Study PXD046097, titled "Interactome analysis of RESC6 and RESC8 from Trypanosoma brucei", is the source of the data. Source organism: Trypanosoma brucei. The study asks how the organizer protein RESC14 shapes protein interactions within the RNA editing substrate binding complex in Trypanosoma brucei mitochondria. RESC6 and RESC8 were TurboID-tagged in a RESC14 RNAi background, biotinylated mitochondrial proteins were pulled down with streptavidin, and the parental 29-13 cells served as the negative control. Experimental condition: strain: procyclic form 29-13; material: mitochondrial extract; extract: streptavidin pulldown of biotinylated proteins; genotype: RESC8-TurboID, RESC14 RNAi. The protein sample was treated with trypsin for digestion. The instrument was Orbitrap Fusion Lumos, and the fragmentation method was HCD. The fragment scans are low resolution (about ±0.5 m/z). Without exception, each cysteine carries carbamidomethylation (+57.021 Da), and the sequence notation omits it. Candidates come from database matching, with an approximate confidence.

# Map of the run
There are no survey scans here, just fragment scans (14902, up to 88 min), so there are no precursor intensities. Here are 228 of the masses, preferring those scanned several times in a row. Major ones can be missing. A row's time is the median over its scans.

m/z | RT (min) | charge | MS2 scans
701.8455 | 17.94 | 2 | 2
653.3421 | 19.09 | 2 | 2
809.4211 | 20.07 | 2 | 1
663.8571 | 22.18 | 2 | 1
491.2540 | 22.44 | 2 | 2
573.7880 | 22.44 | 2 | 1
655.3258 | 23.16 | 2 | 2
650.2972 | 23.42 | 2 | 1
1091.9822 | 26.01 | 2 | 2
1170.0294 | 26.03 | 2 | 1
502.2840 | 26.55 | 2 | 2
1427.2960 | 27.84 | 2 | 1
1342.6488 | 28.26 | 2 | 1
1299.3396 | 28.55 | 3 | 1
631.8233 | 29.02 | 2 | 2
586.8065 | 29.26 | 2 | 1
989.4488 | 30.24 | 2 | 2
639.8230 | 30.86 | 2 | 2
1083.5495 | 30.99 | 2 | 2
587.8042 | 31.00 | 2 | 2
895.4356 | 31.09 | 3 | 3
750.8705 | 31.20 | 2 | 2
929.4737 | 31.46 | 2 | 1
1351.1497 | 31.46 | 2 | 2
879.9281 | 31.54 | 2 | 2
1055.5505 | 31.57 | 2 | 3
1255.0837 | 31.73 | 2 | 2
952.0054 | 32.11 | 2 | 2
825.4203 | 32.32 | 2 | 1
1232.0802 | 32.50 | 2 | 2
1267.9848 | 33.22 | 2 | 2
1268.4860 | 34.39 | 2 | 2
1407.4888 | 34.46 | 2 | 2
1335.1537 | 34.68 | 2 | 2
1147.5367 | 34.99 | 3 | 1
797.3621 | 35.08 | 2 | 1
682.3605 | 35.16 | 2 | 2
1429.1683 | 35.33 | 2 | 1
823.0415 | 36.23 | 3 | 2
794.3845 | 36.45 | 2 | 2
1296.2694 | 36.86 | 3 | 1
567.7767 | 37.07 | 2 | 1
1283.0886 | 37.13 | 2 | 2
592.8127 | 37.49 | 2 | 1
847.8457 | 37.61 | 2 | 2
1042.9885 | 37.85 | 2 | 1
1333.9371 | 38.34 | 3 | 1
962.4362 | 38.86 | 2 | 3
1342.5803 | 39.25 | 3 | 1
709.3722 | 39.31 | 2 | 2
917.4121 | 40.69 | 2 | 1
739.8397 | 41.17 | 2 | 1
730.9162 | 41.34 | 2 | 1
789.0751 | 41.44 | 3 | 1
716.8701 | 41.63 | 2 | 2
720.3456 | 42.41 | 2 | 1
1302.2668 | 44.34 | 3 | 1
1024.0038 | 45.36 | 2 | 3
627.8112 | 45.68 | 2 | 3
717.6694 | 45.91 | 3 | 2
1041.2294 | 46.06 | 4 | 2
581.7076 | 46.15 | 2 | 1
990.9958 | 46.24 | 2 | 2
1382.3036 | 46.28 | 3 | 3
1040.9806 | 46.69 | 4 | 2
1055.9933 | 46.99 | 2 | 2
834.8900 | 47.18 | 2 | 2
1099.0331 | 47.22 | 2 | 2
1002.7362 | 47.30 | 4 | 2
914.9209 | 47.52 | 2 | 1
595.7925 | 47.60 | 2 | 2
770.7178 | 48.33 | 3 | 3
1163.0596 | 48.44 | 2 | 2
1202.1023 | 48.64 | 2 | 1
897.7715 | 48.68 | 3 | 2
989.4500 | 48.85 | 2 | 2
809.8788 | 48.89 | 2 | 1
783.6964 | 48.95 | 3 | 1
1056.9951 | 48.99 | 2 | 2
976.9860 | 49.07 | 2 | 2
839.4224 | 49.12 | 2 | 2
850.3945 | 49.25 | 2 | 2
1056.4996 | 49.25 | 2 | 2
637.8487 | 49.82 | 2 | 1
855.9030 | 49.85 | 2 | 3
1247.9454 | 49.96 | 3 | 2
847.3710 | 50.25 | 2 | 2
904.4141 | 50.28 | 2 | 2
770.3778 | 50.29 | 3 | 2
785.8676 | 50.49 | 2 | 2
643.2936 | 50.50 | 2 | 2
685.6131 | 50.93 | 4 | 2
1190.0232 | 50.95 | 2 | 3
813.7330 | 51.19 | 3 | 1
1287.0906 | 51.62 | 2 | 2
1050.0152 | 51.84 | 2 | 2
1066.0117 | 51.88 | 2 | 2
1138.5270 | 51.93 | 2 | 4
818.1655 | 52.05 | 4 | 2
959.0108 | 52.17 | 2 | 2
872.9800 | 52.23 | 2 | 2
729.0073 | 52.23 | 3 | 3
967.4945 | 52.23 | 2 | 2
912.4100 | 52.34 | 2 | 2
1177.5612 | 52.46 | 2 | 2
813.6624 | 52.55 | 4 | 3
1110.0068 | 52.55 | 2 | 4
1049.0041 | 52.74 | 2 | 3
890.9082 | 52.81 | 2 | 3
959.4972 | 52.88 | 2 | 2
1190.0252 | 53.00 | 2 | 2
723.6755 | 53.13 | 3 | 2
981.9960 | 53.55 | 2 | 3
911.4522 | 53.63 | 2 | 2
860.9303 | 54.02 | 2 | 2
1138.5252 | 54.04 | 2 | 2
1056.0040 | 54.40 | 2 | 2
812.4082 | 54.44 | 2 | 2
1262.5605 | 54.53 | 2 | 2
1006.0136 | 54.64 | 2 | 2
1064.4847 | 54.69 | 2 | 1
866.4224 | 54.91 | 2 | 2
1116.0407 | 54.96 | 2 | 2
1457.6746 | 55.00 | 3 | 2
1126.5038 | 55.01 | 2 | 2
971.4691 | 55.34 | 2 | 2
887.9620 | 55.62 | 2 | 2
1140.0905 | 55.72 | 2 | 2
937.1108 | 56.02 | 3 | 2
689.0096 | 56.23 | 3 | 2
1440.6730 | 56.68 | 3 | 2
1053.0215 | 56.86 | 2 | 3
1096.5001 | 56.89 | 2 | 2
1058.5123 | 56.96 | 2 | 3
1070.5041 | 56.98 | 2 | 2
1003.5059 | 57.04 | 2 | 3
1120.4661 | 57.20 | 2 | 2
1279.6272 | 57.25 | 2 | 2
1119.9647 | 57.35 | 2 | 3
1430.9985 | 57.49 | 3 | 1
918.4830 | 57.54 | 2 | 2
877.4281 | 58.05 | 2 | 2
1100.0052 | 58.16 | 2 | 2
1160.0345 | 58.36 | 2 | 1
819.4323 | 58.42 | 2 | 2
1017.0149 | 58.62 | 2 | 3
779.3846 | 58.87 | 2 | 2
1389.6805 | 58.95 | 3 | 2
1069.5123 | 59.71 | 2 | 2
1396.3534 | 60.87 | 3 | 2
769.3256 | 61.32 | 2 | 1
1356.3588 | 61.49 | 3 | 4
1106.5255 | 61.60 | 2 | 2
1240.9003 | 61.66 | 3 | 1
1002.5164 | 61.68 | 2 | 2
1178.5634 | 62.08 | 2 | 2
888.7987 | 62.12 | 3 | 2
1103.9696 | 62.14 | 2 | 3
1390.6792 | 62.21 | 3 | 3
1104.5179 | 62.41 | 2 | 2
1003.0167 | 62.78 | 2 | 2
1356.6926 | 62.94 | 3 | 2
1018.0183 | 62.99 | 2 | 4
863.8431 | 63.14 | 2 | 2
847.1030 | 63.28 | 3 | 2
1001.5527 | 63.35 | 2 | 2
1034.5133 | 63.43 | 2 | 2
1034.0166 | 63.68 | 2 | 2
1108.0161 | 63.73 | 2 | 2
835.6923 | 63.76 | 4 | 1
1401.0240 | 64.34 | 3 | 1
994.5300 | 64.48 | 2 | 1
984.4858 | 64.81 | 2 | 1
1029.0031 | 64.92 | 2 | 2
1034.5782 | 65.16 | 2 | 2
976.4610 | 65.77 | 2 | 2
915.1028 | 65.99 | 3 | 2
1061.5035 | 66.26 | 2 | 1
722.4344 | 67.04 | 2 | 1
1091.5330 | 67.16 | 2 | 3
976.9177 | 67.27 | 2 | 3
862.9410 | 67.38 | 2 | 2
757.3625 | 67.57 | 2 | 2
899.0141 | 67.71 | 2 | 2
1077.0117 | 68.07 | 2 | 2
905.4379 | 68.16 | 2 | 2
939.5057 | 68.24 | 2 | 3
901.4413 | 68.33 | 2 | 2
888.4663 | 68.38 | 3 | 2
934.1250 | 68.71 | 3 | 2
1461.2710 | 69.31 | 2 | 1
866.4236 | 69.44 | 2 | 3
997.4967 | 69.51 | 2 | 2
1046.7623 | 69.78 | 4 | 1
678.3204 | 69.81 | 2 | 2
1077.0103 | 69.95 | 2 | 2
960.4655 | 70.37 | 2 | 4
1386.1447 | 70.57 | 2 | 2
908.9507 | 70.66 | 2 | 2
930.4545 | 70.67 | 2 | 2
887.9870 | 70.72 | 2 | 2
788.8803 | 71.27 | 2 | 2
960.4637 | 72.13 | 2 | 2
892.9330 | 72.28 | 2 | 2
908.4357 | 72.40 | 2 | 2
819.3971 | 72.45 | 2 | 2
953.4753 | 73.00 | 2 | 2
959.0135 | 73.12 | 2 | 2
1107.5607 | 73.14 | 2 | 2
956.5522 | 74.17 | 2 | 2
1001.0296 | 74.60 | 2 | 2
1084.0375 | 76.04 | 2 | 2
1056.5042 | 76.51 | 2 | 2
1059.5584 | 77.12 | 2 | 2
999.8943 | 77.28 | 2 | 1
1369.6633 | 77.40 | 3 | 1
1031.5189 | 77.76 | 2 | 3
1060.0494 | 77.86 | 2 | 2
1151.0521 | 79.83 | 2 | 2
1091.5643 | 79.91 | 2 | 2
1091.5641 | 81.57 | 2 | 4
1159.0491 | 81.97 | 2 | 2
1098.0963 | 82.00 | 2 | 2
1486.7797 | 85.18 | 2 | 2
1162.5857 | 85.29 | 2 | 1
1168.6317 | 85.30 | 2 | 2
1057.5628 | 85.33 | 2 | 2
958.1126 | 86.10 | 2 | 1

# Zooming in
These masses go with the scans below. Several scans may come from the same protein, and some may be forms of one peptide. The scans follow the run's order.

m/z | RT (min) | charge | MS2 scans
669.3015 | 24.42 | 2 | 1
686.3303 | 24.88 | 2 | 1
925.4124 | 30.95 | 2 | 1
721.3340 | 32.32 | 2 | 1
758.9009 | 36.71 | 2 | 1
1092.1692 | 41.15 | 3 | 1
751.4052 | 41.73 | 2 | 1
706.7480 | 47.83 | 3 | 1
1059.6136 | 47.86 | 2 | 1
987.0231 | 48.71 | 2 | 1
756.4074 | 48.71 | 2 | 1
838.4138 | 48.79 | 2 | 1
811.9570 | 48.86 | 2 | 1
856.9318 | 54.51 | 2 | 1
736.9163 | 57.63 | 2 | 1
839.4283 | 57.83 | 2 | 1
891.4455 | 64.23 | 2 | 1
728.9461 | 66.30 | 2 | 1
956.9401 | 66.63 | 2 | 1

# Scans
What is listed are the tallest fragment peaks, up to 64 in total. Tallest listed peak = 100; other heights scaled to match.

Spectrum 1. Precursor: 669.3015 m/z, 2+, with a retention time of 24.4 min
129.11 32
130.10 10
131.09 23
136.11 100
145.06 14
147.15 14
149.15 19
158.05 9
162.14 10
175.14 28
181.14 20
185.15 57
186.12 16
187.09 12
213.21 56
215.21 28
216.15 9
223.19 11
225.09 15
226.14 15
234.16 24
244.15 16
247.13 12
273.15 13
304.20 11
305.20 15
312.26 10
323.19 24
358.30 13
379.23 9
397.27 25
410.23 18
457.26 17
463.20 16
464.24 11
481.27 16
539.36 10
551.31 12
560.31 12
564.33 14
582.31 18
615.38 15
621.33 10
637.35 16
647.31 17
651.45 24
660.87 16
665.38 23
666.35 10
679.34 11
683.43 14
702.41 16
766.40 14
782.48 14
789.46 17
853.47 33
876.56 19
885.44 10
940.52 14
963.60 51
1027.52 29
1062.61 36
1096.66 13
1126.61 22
Fragment ions: no ion series assigned
First choice: no confident match

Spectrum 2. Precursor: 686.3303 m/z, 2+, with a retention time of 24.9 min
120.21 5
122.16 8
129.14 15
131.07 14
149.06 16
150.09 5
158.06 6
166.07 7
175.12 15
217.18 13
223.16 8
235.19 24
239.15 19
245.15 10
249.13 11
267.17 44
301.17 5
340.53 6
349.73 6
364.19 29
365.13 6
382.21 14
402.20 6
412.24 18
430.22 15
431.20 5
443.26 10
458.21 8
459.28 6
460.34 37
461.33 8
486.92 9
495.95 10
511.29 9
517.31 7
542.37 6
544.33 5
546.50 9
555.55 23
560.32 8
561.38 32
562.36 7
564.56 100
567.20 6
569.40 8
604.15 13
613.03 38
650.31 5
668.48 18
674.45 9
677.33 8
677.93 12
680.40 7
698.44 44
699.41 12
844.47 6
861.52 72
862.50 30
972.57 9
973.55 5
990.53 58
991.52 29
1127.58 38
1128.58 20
Fragment ions: y1 (175.12), y4 (460.34), y5 (561.38), y6 (698.44), y6^2 (349.73), y7 (861.52), y8 (990.53), y8^2 (495.95), y9 (1127.58), y9^2 (564.56), y10^2 (613.03), b2 (245.15), b3 (382.21), b4 (511.29), b5 (674.45), y1-17 (158.06), y4-17 (443.26), y5-17 (544.33), y6-18 (680.40), y7-17 (844.47), y8-18 (972.57), y8-18^2 (486.92), b3-18 (364.19), a2 (217.18), precursor-18^2 (677.33), b3-18+i (365.13), y4+i (461.33), y5+i (562.36), y6+i (699.41), y7+i (862.50), y9+i (1128.58)
First choice: FPHEYHTPTSR - 0.99
Source protein: LysM domain-containing protein (Tb05.45E22.300, Q57Z45)

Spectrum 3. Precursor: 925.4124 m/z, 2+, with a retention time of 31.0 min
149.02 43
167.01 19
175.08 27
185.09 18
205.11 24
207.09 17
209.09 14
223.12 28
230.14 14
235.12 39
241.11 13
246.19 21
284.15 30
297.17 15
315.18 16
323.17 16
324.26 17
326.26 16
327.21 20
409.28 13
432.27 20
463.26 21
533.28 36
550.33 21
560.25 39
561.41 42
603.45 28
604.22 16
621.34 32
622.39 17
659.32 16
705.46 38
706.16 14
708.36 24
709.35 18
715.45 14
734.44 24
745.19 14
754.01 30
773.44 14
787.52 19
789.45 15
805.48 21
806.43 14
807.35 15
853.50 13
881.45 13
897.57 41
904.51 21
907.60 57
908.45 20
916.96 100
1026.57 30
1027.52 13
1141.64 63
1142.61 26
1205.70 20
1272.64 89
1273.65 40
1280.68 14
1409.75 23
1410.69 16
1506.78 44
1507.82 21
Fragment ions: y1 (175.08), y4 (463.26), y5 (550.33), y6 (621.34), y7 (734.44), y8 (897.57), y9 (1026.57), y10 (1141.64), y11 (1272.64), y12 (1409.75), y12^2 (705.46), y13 (1506.78), y13^2 (754.01), b2 (230.14), b6 (709.35), y5-17 (533.28), y6-18 (603.45), b3-18 (326.26), b3-17 (327.21), b5-18 (560.25), b5-17 (561.41), b7-17 (807.35), y6+i (622.39), y9+i (1027.52), y10+i (1142.61), y11+i (1273.65), y12+i (1410.69), y13+i (1507.82)
First choice: QTNPHMDEYLASSNSR - 0.99
Source protein: DUF4460 domain-containing protein (Tb09.160.1280, Q38FQ8)

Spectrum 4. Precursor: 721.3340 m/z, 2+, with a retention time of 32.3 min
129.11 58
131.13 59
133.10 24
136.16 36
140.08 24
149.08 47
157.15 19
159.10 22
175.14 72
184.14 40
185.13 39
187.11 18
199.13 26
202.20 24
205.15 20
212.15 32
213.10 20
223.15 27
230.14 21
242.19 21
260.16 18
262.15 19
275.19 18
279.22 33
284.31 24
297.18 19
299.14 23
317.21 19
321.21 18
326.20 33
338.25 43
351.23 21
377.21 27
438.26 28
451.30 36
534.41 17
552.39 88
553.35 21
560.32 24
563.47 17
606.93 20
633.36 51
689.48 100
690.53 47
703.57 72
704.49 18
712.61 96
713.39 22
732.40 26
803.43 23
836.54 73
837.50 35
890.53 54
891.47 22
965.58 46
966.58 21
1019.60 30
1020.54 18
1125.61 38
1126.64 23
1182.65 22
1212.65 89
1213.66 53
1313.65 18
Fragment ions: y1 (175.14), y2 (338.25), y3 (451.30), y4 (552.39), y5 (689.48), y6 (836.54), y7 (965.58), y8 (1125.61), y8^2 (563.47), y9 (1212.65), y9^2 (606.93), y10 (1313.65), b2 (230.14), b3 (317.21), b7 (890.53), y1-18 (157.15), y2-17 (321.21), y4-18 (534.41), b2-18 (212.15), b3-18 (299.14), a2 (202.20), precursor-18^2 (712.61), immonium Y (136.16), y4+i (553.35), y5+i (690.53), y6+i (837.50), b7+i (891.47), y7+i (966.58), y8+i (1126.64), y9+i (1213.66)
First choice: QTSCEFHTIYR - 0.99
Source protein: LysM domain-containing protein (Tb05.45E22.300, Q57Z45)

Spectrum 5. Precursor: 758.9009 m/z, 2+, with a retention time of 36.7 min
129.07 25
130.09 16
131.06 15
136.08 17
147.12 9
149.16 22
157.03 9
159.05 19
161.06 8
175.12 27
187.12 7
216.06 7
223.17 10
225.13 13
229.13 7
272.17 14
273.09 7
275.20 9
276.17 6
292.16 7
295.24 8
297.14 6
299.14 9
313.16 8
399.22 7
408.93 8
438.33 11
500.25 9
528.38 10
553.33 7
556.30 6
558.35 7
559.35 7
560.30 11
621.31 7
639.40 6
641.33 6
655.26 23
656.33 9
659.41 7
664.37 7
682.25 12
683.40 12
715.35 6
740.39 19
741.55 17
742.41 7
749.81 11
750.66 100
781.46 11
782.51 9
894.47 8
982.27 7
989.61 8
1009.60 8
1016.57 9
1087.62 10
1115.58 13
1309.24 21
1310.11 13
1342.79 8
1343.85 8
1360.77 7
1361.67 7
Fragment ions: y1 (175.12), y8 (989.61), y11 (1360.77), b3 (399.22), b4 (528.38), b6^2 (408.93), b8 (1016.57), b9 (1115.58), b9^2 (558.35), b11 (1342.79), y1-18 (157.03), y2-17 (272.17), y6-18 (683.40), b5-17 (639.40), a1 (129.07), a4 (500.25), a9 (1087.62), precursor-18^2 (749.81), y11+i (1361.67)
First choice: RLEEQCLSVINR - 0.99
Source protein: LysM domain-containing protein (Tb05.45E22.300, Q57Z45)

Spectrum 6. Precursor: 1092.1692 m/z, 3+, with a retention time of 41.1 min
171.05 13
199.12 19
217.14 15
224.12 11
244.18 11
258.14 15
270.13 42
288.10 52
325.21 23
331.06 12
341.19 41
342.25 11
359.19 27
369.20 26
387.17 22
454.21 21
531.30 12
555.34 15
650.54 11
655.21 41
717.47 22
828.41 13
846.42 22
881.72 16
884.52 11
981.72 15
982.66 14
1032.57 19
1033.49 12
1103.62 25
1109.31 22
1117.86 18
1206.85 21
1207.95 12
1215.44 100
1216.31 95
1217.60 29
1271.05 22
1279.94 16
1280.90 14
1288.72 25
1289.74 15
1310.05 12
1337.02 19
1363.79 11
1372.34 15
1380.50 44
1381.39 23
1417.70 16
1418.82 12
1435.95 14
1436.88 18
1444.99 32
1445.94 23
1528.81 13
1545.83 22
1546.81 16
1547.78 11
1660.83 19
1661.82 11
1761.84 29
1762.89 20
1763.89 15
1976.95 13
Fragment ions: y4 (531.30), y6 (717.47), y9 (1032.57), y10 (1103.62), y11 (1217.60), y12 (1288.72), y13 (1417.70), y14 (1545.83), y15 (1660.83), y16 (1761.84), y16^2 (881.72), y24^2 (1337.02), y25^2 (1380.50), y26^2 (1444.99), b2 (217.14), b3 (288.10), b4 (387.17), b12^2 (650.54), y2-18 (258.14), y14-17 (1528.81), y26-18^2 (1435.95), b2-18 (199.12), b3-18 (270.13), b4-18 (369.20), b26-18^2 (1363.79), b8-18 or y7-18 (828.41), b8 or y7 (846.42), y22^2 or b23^2 (1215.44), y23^2 or b24^2 (1279.94), y9+i (1033.49), y12+i (1289.74), y13+i (1418.82), y14+i (1546.81), y15+i (1661.82), y16+i (1762.89)
First choice: ESAVESNEPVQETITDQEANAGEEGERVEK - 0.99
Source protein: Adenosine transporter, putative (Tb09.160.5480, Q38EK0)

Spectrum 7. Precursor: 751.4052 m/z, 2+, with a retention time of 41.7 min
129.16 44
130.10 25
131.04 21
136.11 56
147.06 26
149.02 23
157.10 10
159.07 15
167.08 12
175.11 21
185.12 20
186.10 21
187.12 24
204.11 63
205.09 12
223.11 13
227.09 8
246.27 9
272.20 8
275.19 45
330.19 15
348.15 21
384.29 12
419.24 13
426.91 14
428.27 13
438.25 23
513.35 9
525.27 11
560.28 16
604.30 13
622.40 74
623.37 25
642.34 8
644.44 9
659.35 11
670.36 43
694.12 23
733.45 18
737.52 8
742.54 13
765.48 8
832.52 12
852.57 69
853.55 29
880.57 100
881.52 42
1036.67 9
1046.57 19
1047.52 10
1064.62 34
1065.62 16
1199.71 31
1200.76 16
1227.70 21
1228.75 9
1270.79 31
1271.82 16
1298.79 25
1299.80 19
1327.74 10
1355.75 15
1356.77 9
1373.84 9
Fragment ions: y1 (147.06), y2 (204.11), y3 (275.19), y4 (438.25), y5 (525.27), y6 (622.40), y8 (832.52), y12^2 (644.44), y13^2 (694.12), b3 (272.20), b4 (428.27), b6 (670.36), b7^2 (384.29), b8 (880.57), b10 (1064.62), b11 (1227.70), b12 (1298.79), b13 (1355.75), y1-18 (129.16), y2-18 (186.10), y6-18 (604.30), b10-18 (1046.57), a5 (513.35), a6 (642.34), a13 (1327.74), a2 or y2-17 (187.12), precursor-18^2 (742.54), immonium Y (136.11), y6+i (623.37), b8+i (881.52), b10-18+i (1047.52), b10+i (1065.62), b11+i (1228.75), b12+i (1299.80), b13+i (1356.77)
First choice: DVGRLEPIPSYAGK - 0.99
Source protein: LysM domain-containing protein (Tb05.45E22.300, Q57Z45)

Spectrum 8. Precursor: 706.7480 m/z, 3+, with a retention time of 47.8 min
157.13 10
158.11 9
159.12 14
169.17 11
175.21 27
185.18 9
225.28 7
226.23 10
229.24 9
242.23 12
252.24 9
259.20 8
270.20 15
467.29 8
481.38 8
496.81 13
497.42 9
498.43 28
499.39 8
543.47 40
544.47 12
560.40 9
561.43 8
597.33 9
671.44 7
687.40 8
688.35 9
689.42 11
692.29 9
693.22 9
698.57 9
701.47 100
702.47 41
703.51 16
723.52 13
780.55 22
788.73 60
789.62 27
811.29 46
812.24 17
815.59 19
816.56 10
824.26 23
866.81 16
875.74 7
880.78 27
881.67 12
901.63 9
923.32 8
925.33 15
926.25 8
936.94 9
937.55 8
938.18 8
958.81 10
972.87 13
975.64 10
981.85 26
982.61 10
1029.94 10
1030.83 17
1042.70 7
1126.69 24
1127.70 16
Fragment ions: y1 (175.21), y5 (543.47), y9 (901.63), y11 (1126.69), y13^2 (698.57), y15^2 (811.29), y16^2 (875.74), y17^2 (925.33), y18^2 (981.85), b2 (270.20), b3^2 (185.18), b4 (498.43), b6 (723.52), b8^2 (496.81), b14^2 (788.73), b15^2 (824.26), b16^2 (880.78), y2-17 (229.24), b2-18 (252.24), b4-17 (481.38), b8-17 (975.64), b12-18^2 (671.44), a2 (242.23), b18^2 or y18-18^2 (972.87), b4+i (499.39), y5+i (544.47), y11+i (1127.70)
First choice: RLVEPQLRPQAATDALLAR - 0.99
Source protein: LysM domain-containing protein (Tb05.45E22.300, Q57Z45)

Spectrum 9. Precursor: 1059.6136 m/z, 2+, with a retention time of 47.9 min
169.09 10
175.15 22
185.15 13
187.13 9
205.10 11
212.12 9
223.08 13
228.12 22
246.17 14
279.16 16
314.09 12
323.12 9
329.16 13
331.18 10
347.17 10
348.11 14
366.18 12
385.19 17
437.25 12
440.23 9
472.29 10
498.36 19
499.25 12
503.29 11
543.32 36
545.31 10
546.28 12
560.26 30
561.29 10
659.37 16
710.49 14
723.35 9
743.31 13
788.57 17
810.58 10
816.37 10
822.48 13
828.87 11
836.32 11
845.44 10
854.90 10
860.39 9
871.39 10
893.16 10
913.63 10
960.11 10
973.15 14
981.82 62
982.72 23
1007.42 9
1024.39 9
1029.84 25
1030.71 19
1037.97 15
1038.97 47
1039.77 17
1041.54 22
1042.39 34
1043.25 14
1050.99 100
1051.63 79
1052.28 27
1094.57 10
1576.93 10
Same neutral mass as scan 8, at another charge and at about the same time. The peaks in common include scan 8's b4, b6, b14^2, y1, y5 and y18^2.
Fragment ions: y1 (175.15), y2 (246.17), y4 (472.29), y5 (543.32), y18^2 (981.82), b4 (498.36), b6 (723.35), b9^2 (545.31), b14^2 (788.57), y2-18 (228.12), precursor-18^2 (1050.99)
First choice: RLVEPQLRPQAATDALLAR - 0.98
Source protein: LysM domain-containing protein (Tb05.45E22.300, Q57Z45)

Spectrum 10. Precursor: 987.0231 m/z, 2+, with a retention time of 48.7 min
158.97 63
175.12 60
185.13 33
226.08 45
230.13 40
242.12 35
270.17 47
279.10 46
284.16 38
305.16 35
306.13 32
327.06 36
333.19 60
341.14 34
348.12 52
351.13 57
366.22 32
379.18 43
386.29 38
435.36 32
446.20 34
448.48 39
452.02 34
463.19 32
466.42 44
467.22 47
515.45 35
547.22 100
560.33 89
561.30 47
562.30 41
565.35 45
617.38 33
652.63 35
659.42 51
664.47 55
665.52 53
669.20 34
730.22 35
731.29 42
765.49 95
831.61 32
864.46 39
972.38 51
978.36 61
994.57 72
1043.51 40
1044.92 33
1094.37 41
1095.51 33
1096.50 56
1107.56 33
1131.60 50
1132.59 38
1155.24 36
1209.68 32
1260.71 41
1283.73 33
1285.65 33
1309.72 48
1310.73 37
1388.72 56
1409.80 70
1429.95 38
Fragment ions: y1 (175.12), y5 (617.38), y6 (730.22), y10 (1131.60), y11 (1260.71), y12 (1388.72), b3 (270.17), a2 (185.13), a3 (242.12), precursor-18^2 (978.36), y10+i (1132.59)
First choice: VLGVSEQESSQVISLQNR - 0.90
Source protein: NADPH--hemoprotein reductase (Tb11.02.5420, Q384R3)

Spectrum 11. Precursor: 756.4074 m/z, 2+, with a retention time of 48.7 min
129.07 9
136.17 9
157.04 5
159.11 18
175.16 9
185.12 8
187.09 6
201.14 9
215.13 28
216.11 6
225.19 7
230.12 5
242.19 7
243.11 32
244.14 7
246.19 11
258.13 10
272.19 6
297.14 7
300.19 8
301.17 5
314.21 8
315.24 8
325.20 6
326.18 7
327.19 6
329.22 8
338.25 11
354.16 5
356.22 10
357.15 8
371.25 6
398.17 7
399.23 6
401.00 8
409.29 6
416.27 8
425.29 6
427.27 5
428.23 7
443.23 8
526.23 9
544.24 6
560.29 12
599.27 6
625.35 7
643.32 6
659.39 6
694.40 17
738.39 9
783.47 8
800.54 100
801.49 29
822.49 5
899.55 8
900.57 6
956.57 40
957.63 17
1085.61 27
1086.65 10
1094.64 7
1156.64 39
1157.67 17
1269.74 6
Fragment ions: y1 (175.16), y2 (246.19), y7 (800.54), y7^2 (401.00), y8 (899.55), y9 (956.57), y10 (1085.61), y11 (1156.64), y12 (1269.74), b2 (243.11), b3 (356.22), b4 (427.27), y7-17 (783.47), b2-18 (225.19), b3-18 (338.25), b4-18 (409.29), b7-18 (694.40), a2 (215.13), y7+i (801.49), y8+i (900.57), y9+i (957.63), y10+i (1086.65), y11+i (1157.67)
First choice: ELIAEGVPLNTEAR - 0.99
Source protein: Acyl-CoA oxidase C-terminal domain-containing protein (30M24.70, Q586U0)

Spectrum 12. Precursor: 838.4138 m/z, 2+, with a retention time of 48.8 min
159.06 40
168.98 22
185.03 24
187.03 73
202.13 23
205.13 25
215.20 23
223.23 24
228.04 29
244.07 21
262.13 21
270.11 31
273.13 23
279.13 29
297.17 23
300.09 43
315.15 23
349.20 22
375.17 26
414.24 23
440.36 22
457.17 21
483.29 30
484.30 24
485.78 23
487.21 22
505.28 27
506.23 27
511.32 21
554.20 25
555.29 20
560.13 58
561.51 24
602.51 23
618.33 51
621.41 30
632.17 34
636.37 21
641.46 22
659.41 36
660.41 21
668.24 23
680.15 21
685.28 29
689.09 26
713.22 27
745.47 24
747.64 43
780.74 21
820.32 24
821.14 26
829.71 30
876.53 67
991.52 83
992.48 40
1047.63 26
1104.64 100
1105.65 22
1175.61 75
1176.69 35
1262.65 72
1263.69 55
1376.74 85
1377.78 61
Fragment ions: y2 (262.13), y4 (505.28), y5 (618.33), y6 (747.64), y7 (876.53), y8 (991.52), y9 (1104.64), y10 (1175.61), y11 (1262.65), y11^2 (632.17), y12 (1376.74), y12^2 (689.09), y13^2 (745.47), b2 (187.03), b3 (300.09), b4 (414.24), b7 (685.28), y2-18 (244.07), b2-18 (168.98), b5-18 (483.29), b6-18 (554.20), b7-17 (668.24), a2 (159.06), y4-18 or y8-18^2 (487.21), precursor-18^2 (829.71), y8+i (992.48), y9+i (1105.65), y10+i (1176.69), y11+i (1263.69), y12+i (1377.78)
First choice: DALNSAIDEELSRDK - 0.99
Source protein: Pyruvate dehydrogenase E1 component subunit beta (Tb03.30P12.440, Q57ZD2)

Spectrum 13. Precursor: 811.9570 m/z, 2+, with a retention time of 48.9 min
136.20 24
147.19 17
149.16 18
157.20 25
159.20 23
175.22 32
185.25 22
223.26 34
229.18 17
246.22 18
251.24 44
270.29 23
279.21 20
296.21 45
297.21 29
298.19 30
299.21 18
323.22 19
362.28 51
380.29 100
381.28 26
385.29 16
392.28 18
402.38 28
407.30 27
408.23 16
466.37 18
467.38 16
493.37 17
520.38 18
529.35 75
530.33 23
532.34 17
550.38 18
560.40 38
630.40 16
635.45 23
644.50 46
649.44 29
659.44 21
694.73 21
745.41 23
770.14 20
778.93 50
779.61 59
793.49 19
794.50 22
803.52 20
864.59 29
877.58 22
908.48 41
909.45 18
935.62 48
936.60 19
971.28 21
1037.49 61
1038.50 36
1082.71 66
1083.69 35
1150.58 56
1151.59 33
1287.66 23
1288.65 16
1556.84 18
Fragment ions: y1 (175.22), y3 (402.38), y5 (630.40), y7 (864.59), y8 (935.62), y9 (1082.71), b2 (185.25), b3 (299.21), b7^2 (380.29), a2 or y1-18 (157.20), a4 or y3-17 (385.29), y8+i (936.60), y9+i (1083.69)
First choice: ALNNKFASFIDKVR - 0.99

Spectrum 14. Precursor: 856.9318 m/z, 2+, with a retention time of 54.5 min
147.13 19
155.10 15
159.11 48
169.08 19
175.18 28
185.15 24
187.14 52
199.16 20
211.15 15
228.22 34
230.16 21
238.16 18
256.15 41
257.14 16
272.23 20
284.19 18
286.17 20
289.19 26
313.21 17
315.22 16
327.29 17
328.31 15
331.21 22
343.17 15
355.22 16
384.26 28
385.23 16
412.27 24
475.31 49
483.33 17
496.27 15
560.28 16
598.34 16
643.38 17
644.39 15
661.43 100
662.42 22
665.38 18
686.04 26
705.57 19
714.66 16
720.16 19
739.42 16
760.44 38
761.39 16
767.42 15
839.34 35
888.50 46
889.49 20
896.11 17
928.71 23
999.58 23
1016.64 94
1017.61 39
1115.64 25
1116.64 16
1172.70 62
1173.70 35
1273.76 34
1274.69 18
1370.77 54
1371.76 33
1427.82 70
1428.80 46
Fragment ions: y1 (175.18), y2 (289.19), y3 (475.31), y4 (661.43), y5 (760.44), y6 (888.50), y7 (1016.64), y8 (1115.64), y9 (1172.70), y10 (1273.76), y11 (1370.77), y11^2 (686.04), y12 (1427.82), y12^2 (714.66), b2 (187.14), b3 (286.17), b4 (343.17), b7 (598.34), y2-17 (272.23), y4-18 (643.38), y7-17 (999.58), y12-18^2 (705.57), b2-18 (169.08), a4 (315.22), a5 (412.27), y4+i (662.42), y5+i (761.39), y6+i (889.49), y7+i (1017.61), y8+i (1116.64), y9+i (1173.70), y10+i (1274.69), y11+i (1371.76), y12+i (1428.80)
First choice: DAVGPTGVQQVWWNR - 0.99
Source protein: Terminal uridylyltransferase 1 (KRET1, Q8WQX5)

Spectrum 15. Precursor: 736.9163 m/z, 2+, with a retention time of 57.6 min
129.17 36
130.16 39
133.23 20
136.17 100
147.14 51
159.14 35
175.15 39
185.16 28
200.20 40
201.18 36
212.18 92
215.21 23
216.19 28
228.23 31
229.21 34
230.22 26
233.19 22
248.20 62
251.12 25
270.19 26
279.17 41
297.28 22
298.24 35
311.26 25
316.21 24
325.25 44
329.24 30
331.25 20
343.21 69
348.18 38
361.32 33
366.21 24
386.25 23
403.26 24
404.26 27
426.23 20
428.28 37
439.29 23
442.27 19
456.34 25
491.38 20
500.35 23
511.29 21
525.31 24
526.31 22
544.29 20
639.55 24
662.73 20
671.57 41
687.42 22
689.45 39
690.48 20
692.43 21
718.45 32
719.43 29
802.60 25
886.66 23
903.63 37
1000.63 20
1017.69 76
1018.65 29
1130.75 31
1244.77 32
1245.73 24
Fragment ions: y1 (147.14), y2 (248.20), y3 (361.32), y6 (689.45), y7 (802.60), y8 (903.63), y9 (1017.69), y10 (1130.75), y11 (1244.77), y12^2 (671.57), b2 (229.21), b3 (343.21), b4 (456.34), y1-18 (129.17), y8-17 (886.66), y9-17 (1000.63), b3-18 (325.25), b4-17 (439.29), a4 (428.28), y6+i (690.48), y9+i (1018.65), y11+i (1245.73)
First choice: MPNINTINTLITK - 0.99
Source protein: Uncharacterized protein (Tb03.25B21.124, Q57XJ6)

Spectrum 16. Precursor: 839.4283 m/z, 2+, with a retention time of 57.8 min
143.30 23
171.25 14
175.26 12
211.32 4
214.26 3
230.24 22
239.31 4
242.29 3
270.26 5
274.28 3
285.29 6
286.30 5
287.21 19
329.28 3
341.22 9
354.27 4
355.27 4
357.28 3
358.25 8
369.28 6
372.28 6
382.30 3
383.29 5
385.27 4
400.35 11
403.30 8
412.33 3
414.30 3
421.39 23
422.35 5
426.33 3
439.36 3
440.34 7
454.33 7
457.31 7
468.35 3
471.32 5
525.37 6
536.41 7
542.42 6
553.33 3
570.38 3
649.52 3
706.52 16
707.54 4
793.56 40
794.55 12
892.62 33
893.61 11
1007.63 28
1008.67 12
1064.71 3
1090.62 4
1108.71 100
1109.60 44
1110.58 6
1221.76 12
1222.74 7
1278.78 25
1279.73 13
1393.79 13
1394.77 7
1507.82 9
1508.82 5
Fragment ions: y1 (175.26), y2 (274.28), y3 (421.39), y4 (536.41), y5 (649.52), y6 (706.52), y7 (793.56), y8 (892.62), y9 (1007.63), y10 (1108.71), y11 (1221.76), y12 (1278.78), y13 (1393.79), y14 (1507.82), b2 (171.25), b3 (285.29), b4 (400.35), b5 (457.31), b6 (570.38), y3-18 (403.30), y10-18 (1090.62), b4-18 (382.30), b4-17 (383.29), b5-18 (439.36), b5-17 (440.34), b6-17 (553.33), a2 (143.30), a4 (372.28), a6 (542.42), y3+i (422.35), y6+i (707.54), y7+i (794.55), y8+i (893.61), y9+i (1008.67), y10+i (1109.60), y11+i (1222.74), y12+i (1279.73), y13+i (1394.77), y14+i (1508.82)
First choice: AVNDGITDVSGLDFVR - 0.99
Source protein: LysM domain-containing protein (Tb05.45E22.300, Q57Z45)

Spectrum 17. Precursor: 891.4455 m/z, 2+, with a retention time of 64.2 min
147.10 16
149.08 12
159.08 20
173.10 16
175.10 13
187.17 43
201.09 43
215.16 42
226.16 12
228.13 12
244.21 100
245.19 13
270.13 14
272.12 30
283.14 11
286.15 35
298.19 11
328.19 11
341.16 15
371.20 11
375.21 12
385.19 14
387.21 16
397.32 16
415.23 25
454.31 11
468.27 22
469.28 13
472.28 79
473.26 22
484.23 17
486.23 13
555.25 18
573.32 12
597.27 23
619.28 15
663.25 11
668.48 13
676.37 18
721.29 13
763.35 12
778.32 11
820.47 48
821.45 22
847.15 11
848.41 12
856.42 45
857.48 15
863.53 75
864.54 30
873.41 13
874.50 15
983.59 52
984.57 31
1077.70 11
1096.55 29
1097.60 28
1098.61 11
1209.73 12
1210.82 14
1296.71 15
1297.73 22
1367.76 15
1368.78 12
Fragment ions: y1 (147.10), y2 (244.21), y3 (375.21), y4 (472.28), y5 (619.28), y6 (676.37), y7 (763.35), y8 (820.47), y9 (983.59), y10 (1096.55), y11 (1209.73), y12 (1296.71), y13 (1367.76), b2 (215.16), b3 (286.15), b4 (415.23), b5 (486.23), b6 (573.32), y2-18 (226.16), y4-18 (454.31), b5-18 (468.27), b6-18 (555.25), a2 (187.17), a4 (387.21), y4+i (473.26), y8+i (821.45), y9+i (984.57), y13+i (1368.78)
First choice: DVAEASLIYGSGFPMPK - 0.99
Source protein: 40S ribosomal protein S26 (Tb11.01.0355, Q384J9)

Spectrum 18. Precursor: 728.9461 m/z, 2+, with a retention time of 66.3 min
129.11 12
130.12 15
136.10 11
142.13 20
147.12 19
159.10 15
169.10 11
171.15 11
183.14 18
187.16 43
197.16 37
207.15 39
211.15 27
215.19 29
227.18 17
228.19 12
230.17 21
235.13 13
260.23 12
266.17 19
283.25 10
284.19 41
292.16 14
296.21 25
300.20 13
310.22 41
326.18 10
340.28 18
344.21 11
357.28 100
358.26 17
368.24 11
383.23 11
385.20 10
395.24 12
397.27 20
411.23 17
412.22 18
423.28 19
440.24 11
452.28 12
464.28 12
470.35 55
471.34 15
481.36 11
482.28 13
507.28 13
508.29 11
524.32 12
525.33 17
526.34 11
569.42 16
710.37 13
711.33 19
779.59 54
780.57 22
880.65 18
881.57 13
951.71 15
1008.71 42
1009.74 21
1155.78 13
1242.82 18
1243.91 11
Fragment ions: y1 (147.12), y2 (260.23), y3 (357.28), y4 (470.35), y5 (569.42), y7 (779.59), y8 (880.65), y9 (951.71), y10 (1008.71), y11 (1155.78), y12 (1242.82), b2 (215.19), y1-18 (129.11), y1-17 (130.12), y3-17 (340.28), y4-18 (452.28), b2-18 (197.16), b3-18 (284.19), a2 (187.16), y3+i (358.26), y4+i (471.34), y7+i (780.57), y8+i (881.57), y10+i (1009.74), y12+i (1243.91)
First choice: LTSFGATPLVLPLK - 0.99
Source protein: LysM domain-containing protein (Tb05.45E22.300, Q57Z45)

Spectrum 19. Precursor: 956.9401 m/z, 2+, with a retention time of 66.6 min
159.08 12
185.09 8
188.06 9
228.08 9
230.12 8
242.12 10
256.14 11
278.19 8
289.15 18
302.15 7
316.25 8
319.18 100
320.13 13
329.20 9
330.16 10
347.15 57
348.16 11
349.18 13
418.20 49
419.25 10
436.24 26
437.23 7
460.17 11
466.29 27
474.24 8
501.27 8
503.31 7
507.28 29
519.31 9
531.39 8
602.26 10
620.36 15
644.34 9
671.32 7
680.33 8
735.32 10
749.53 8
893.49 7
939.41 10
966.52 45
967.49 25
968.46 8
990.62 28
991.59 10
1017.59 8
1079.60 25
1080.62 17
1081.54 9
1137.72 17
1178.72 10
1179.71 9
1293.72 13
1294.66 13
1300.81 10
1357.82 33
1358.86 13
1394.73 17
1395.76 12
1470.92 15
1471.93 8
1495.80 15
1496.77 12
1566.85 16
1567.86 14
Fragment ions: y2 (278.19), y3 (349.18), y4 (436.24), y5 (507.28), y7 (749.53), y9 (966.52), y10 (1079.60), y11 (1178.72), y12 (1293.72), y13 (1394.73), y14 (1495.80), y15 (1566.85), b2 (347.15), b3 (418.20), b4 (519.31), b6 (735.32), y10-18^2 (531.39), b2-18 (329.20), b2-17 (330.16), b4-18 (501.27), b5-18 (602.26), a2 (319.18), b5 or y6 (620.36), immonium W (159.08), y4+i (437.23), y9+i (967.49), y10+i (1080.62), y11+i (1179.71), y12+i (1294.66), y13+i (1395.76), y14+i (1496.77), y15+i (1567.86)
First choice: CWATTDVIGCEIASAMK - 0.99
Source protein: Glycerol-3-phosphate dehydrogenase [NAD(+)], glycosomal (GPD, P90593)

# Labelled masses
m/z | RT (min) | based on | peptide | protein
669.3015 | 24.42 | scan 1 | unknown | -
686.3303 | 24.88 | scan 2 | FPHEYHTPTSR | Tb05.45E22.300
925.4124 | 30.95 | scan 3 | QTNPHMDEYLASSNSR | DUF4460 domain-containing protein (Q38FQ8)
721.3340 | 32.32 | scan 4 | QTSCEFHTIYR | Tb05.45E22.300
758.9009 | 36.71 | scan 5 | RLEEQCLSVINR | Tb05.45E22.300
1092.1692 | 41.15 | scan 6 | ESAVESNEPVQETITDQEANAGEEGERVEK | Adenosine transporter, putative (Q38EK0)
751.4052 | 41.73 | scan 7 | DVGRLEPIPSYAGK | Tb05.45E22.300
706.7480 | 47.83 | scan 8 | RLVEPQLRPQAATDALLAR | Tb05.45E22.300
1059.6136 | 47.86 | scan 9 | RLVEPQLRPQAATDALLAR | Tb05.45E22.300
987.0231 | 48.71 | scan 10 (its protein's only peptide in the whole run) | VLGVSEQESSQVISLQNR | NADPH--hemoprotein reductase (Q384R3) (rests on one peptide)
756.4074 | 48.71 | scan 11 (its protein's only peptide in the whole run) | ELIAEGVPLNTEAR | 30M24.70 (rests on one peptide)
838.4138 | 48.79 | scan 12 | DALNSAIDEELSRDK | Tb03.30P12.440
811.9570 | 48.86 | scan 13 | ALNNKFASFIDKVR | -
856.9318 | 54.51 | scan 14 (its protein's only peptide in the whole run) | DAVGPTGVQQVWWNR | KRET1 (rests on one peptide)
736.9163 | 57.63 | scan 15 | MPNINTINTLITK | Tb03.25B21.124
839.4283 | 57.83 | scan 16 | AVNDGITDVSGLDFVR | Tb05.45E22.300
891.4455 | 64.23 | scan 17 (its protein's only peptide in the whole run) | DVAEASLIYGSGFPMPK | 40S ribosomal protein S26 (Q384J9) (rests on one peptide)
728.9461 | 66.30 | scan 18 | LTSFGATPLVLPLK | Tb05.45E22.300
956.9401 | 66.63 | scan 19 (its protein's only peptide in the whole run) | CWATTDVIGCEIASAMK | GPD (rests on one peptide)

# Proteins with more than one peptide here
- Scans 2, 4, 5, 7, 8, 9, 16 and 18: 7 peptides of LysM domain-containing protein (Tb05.45E22.300, Q57Z45). These scans cover residues 185-198, 329-340, 426-436, 529-542, 640-655, 665-683 and 706-716 of its 817 residues.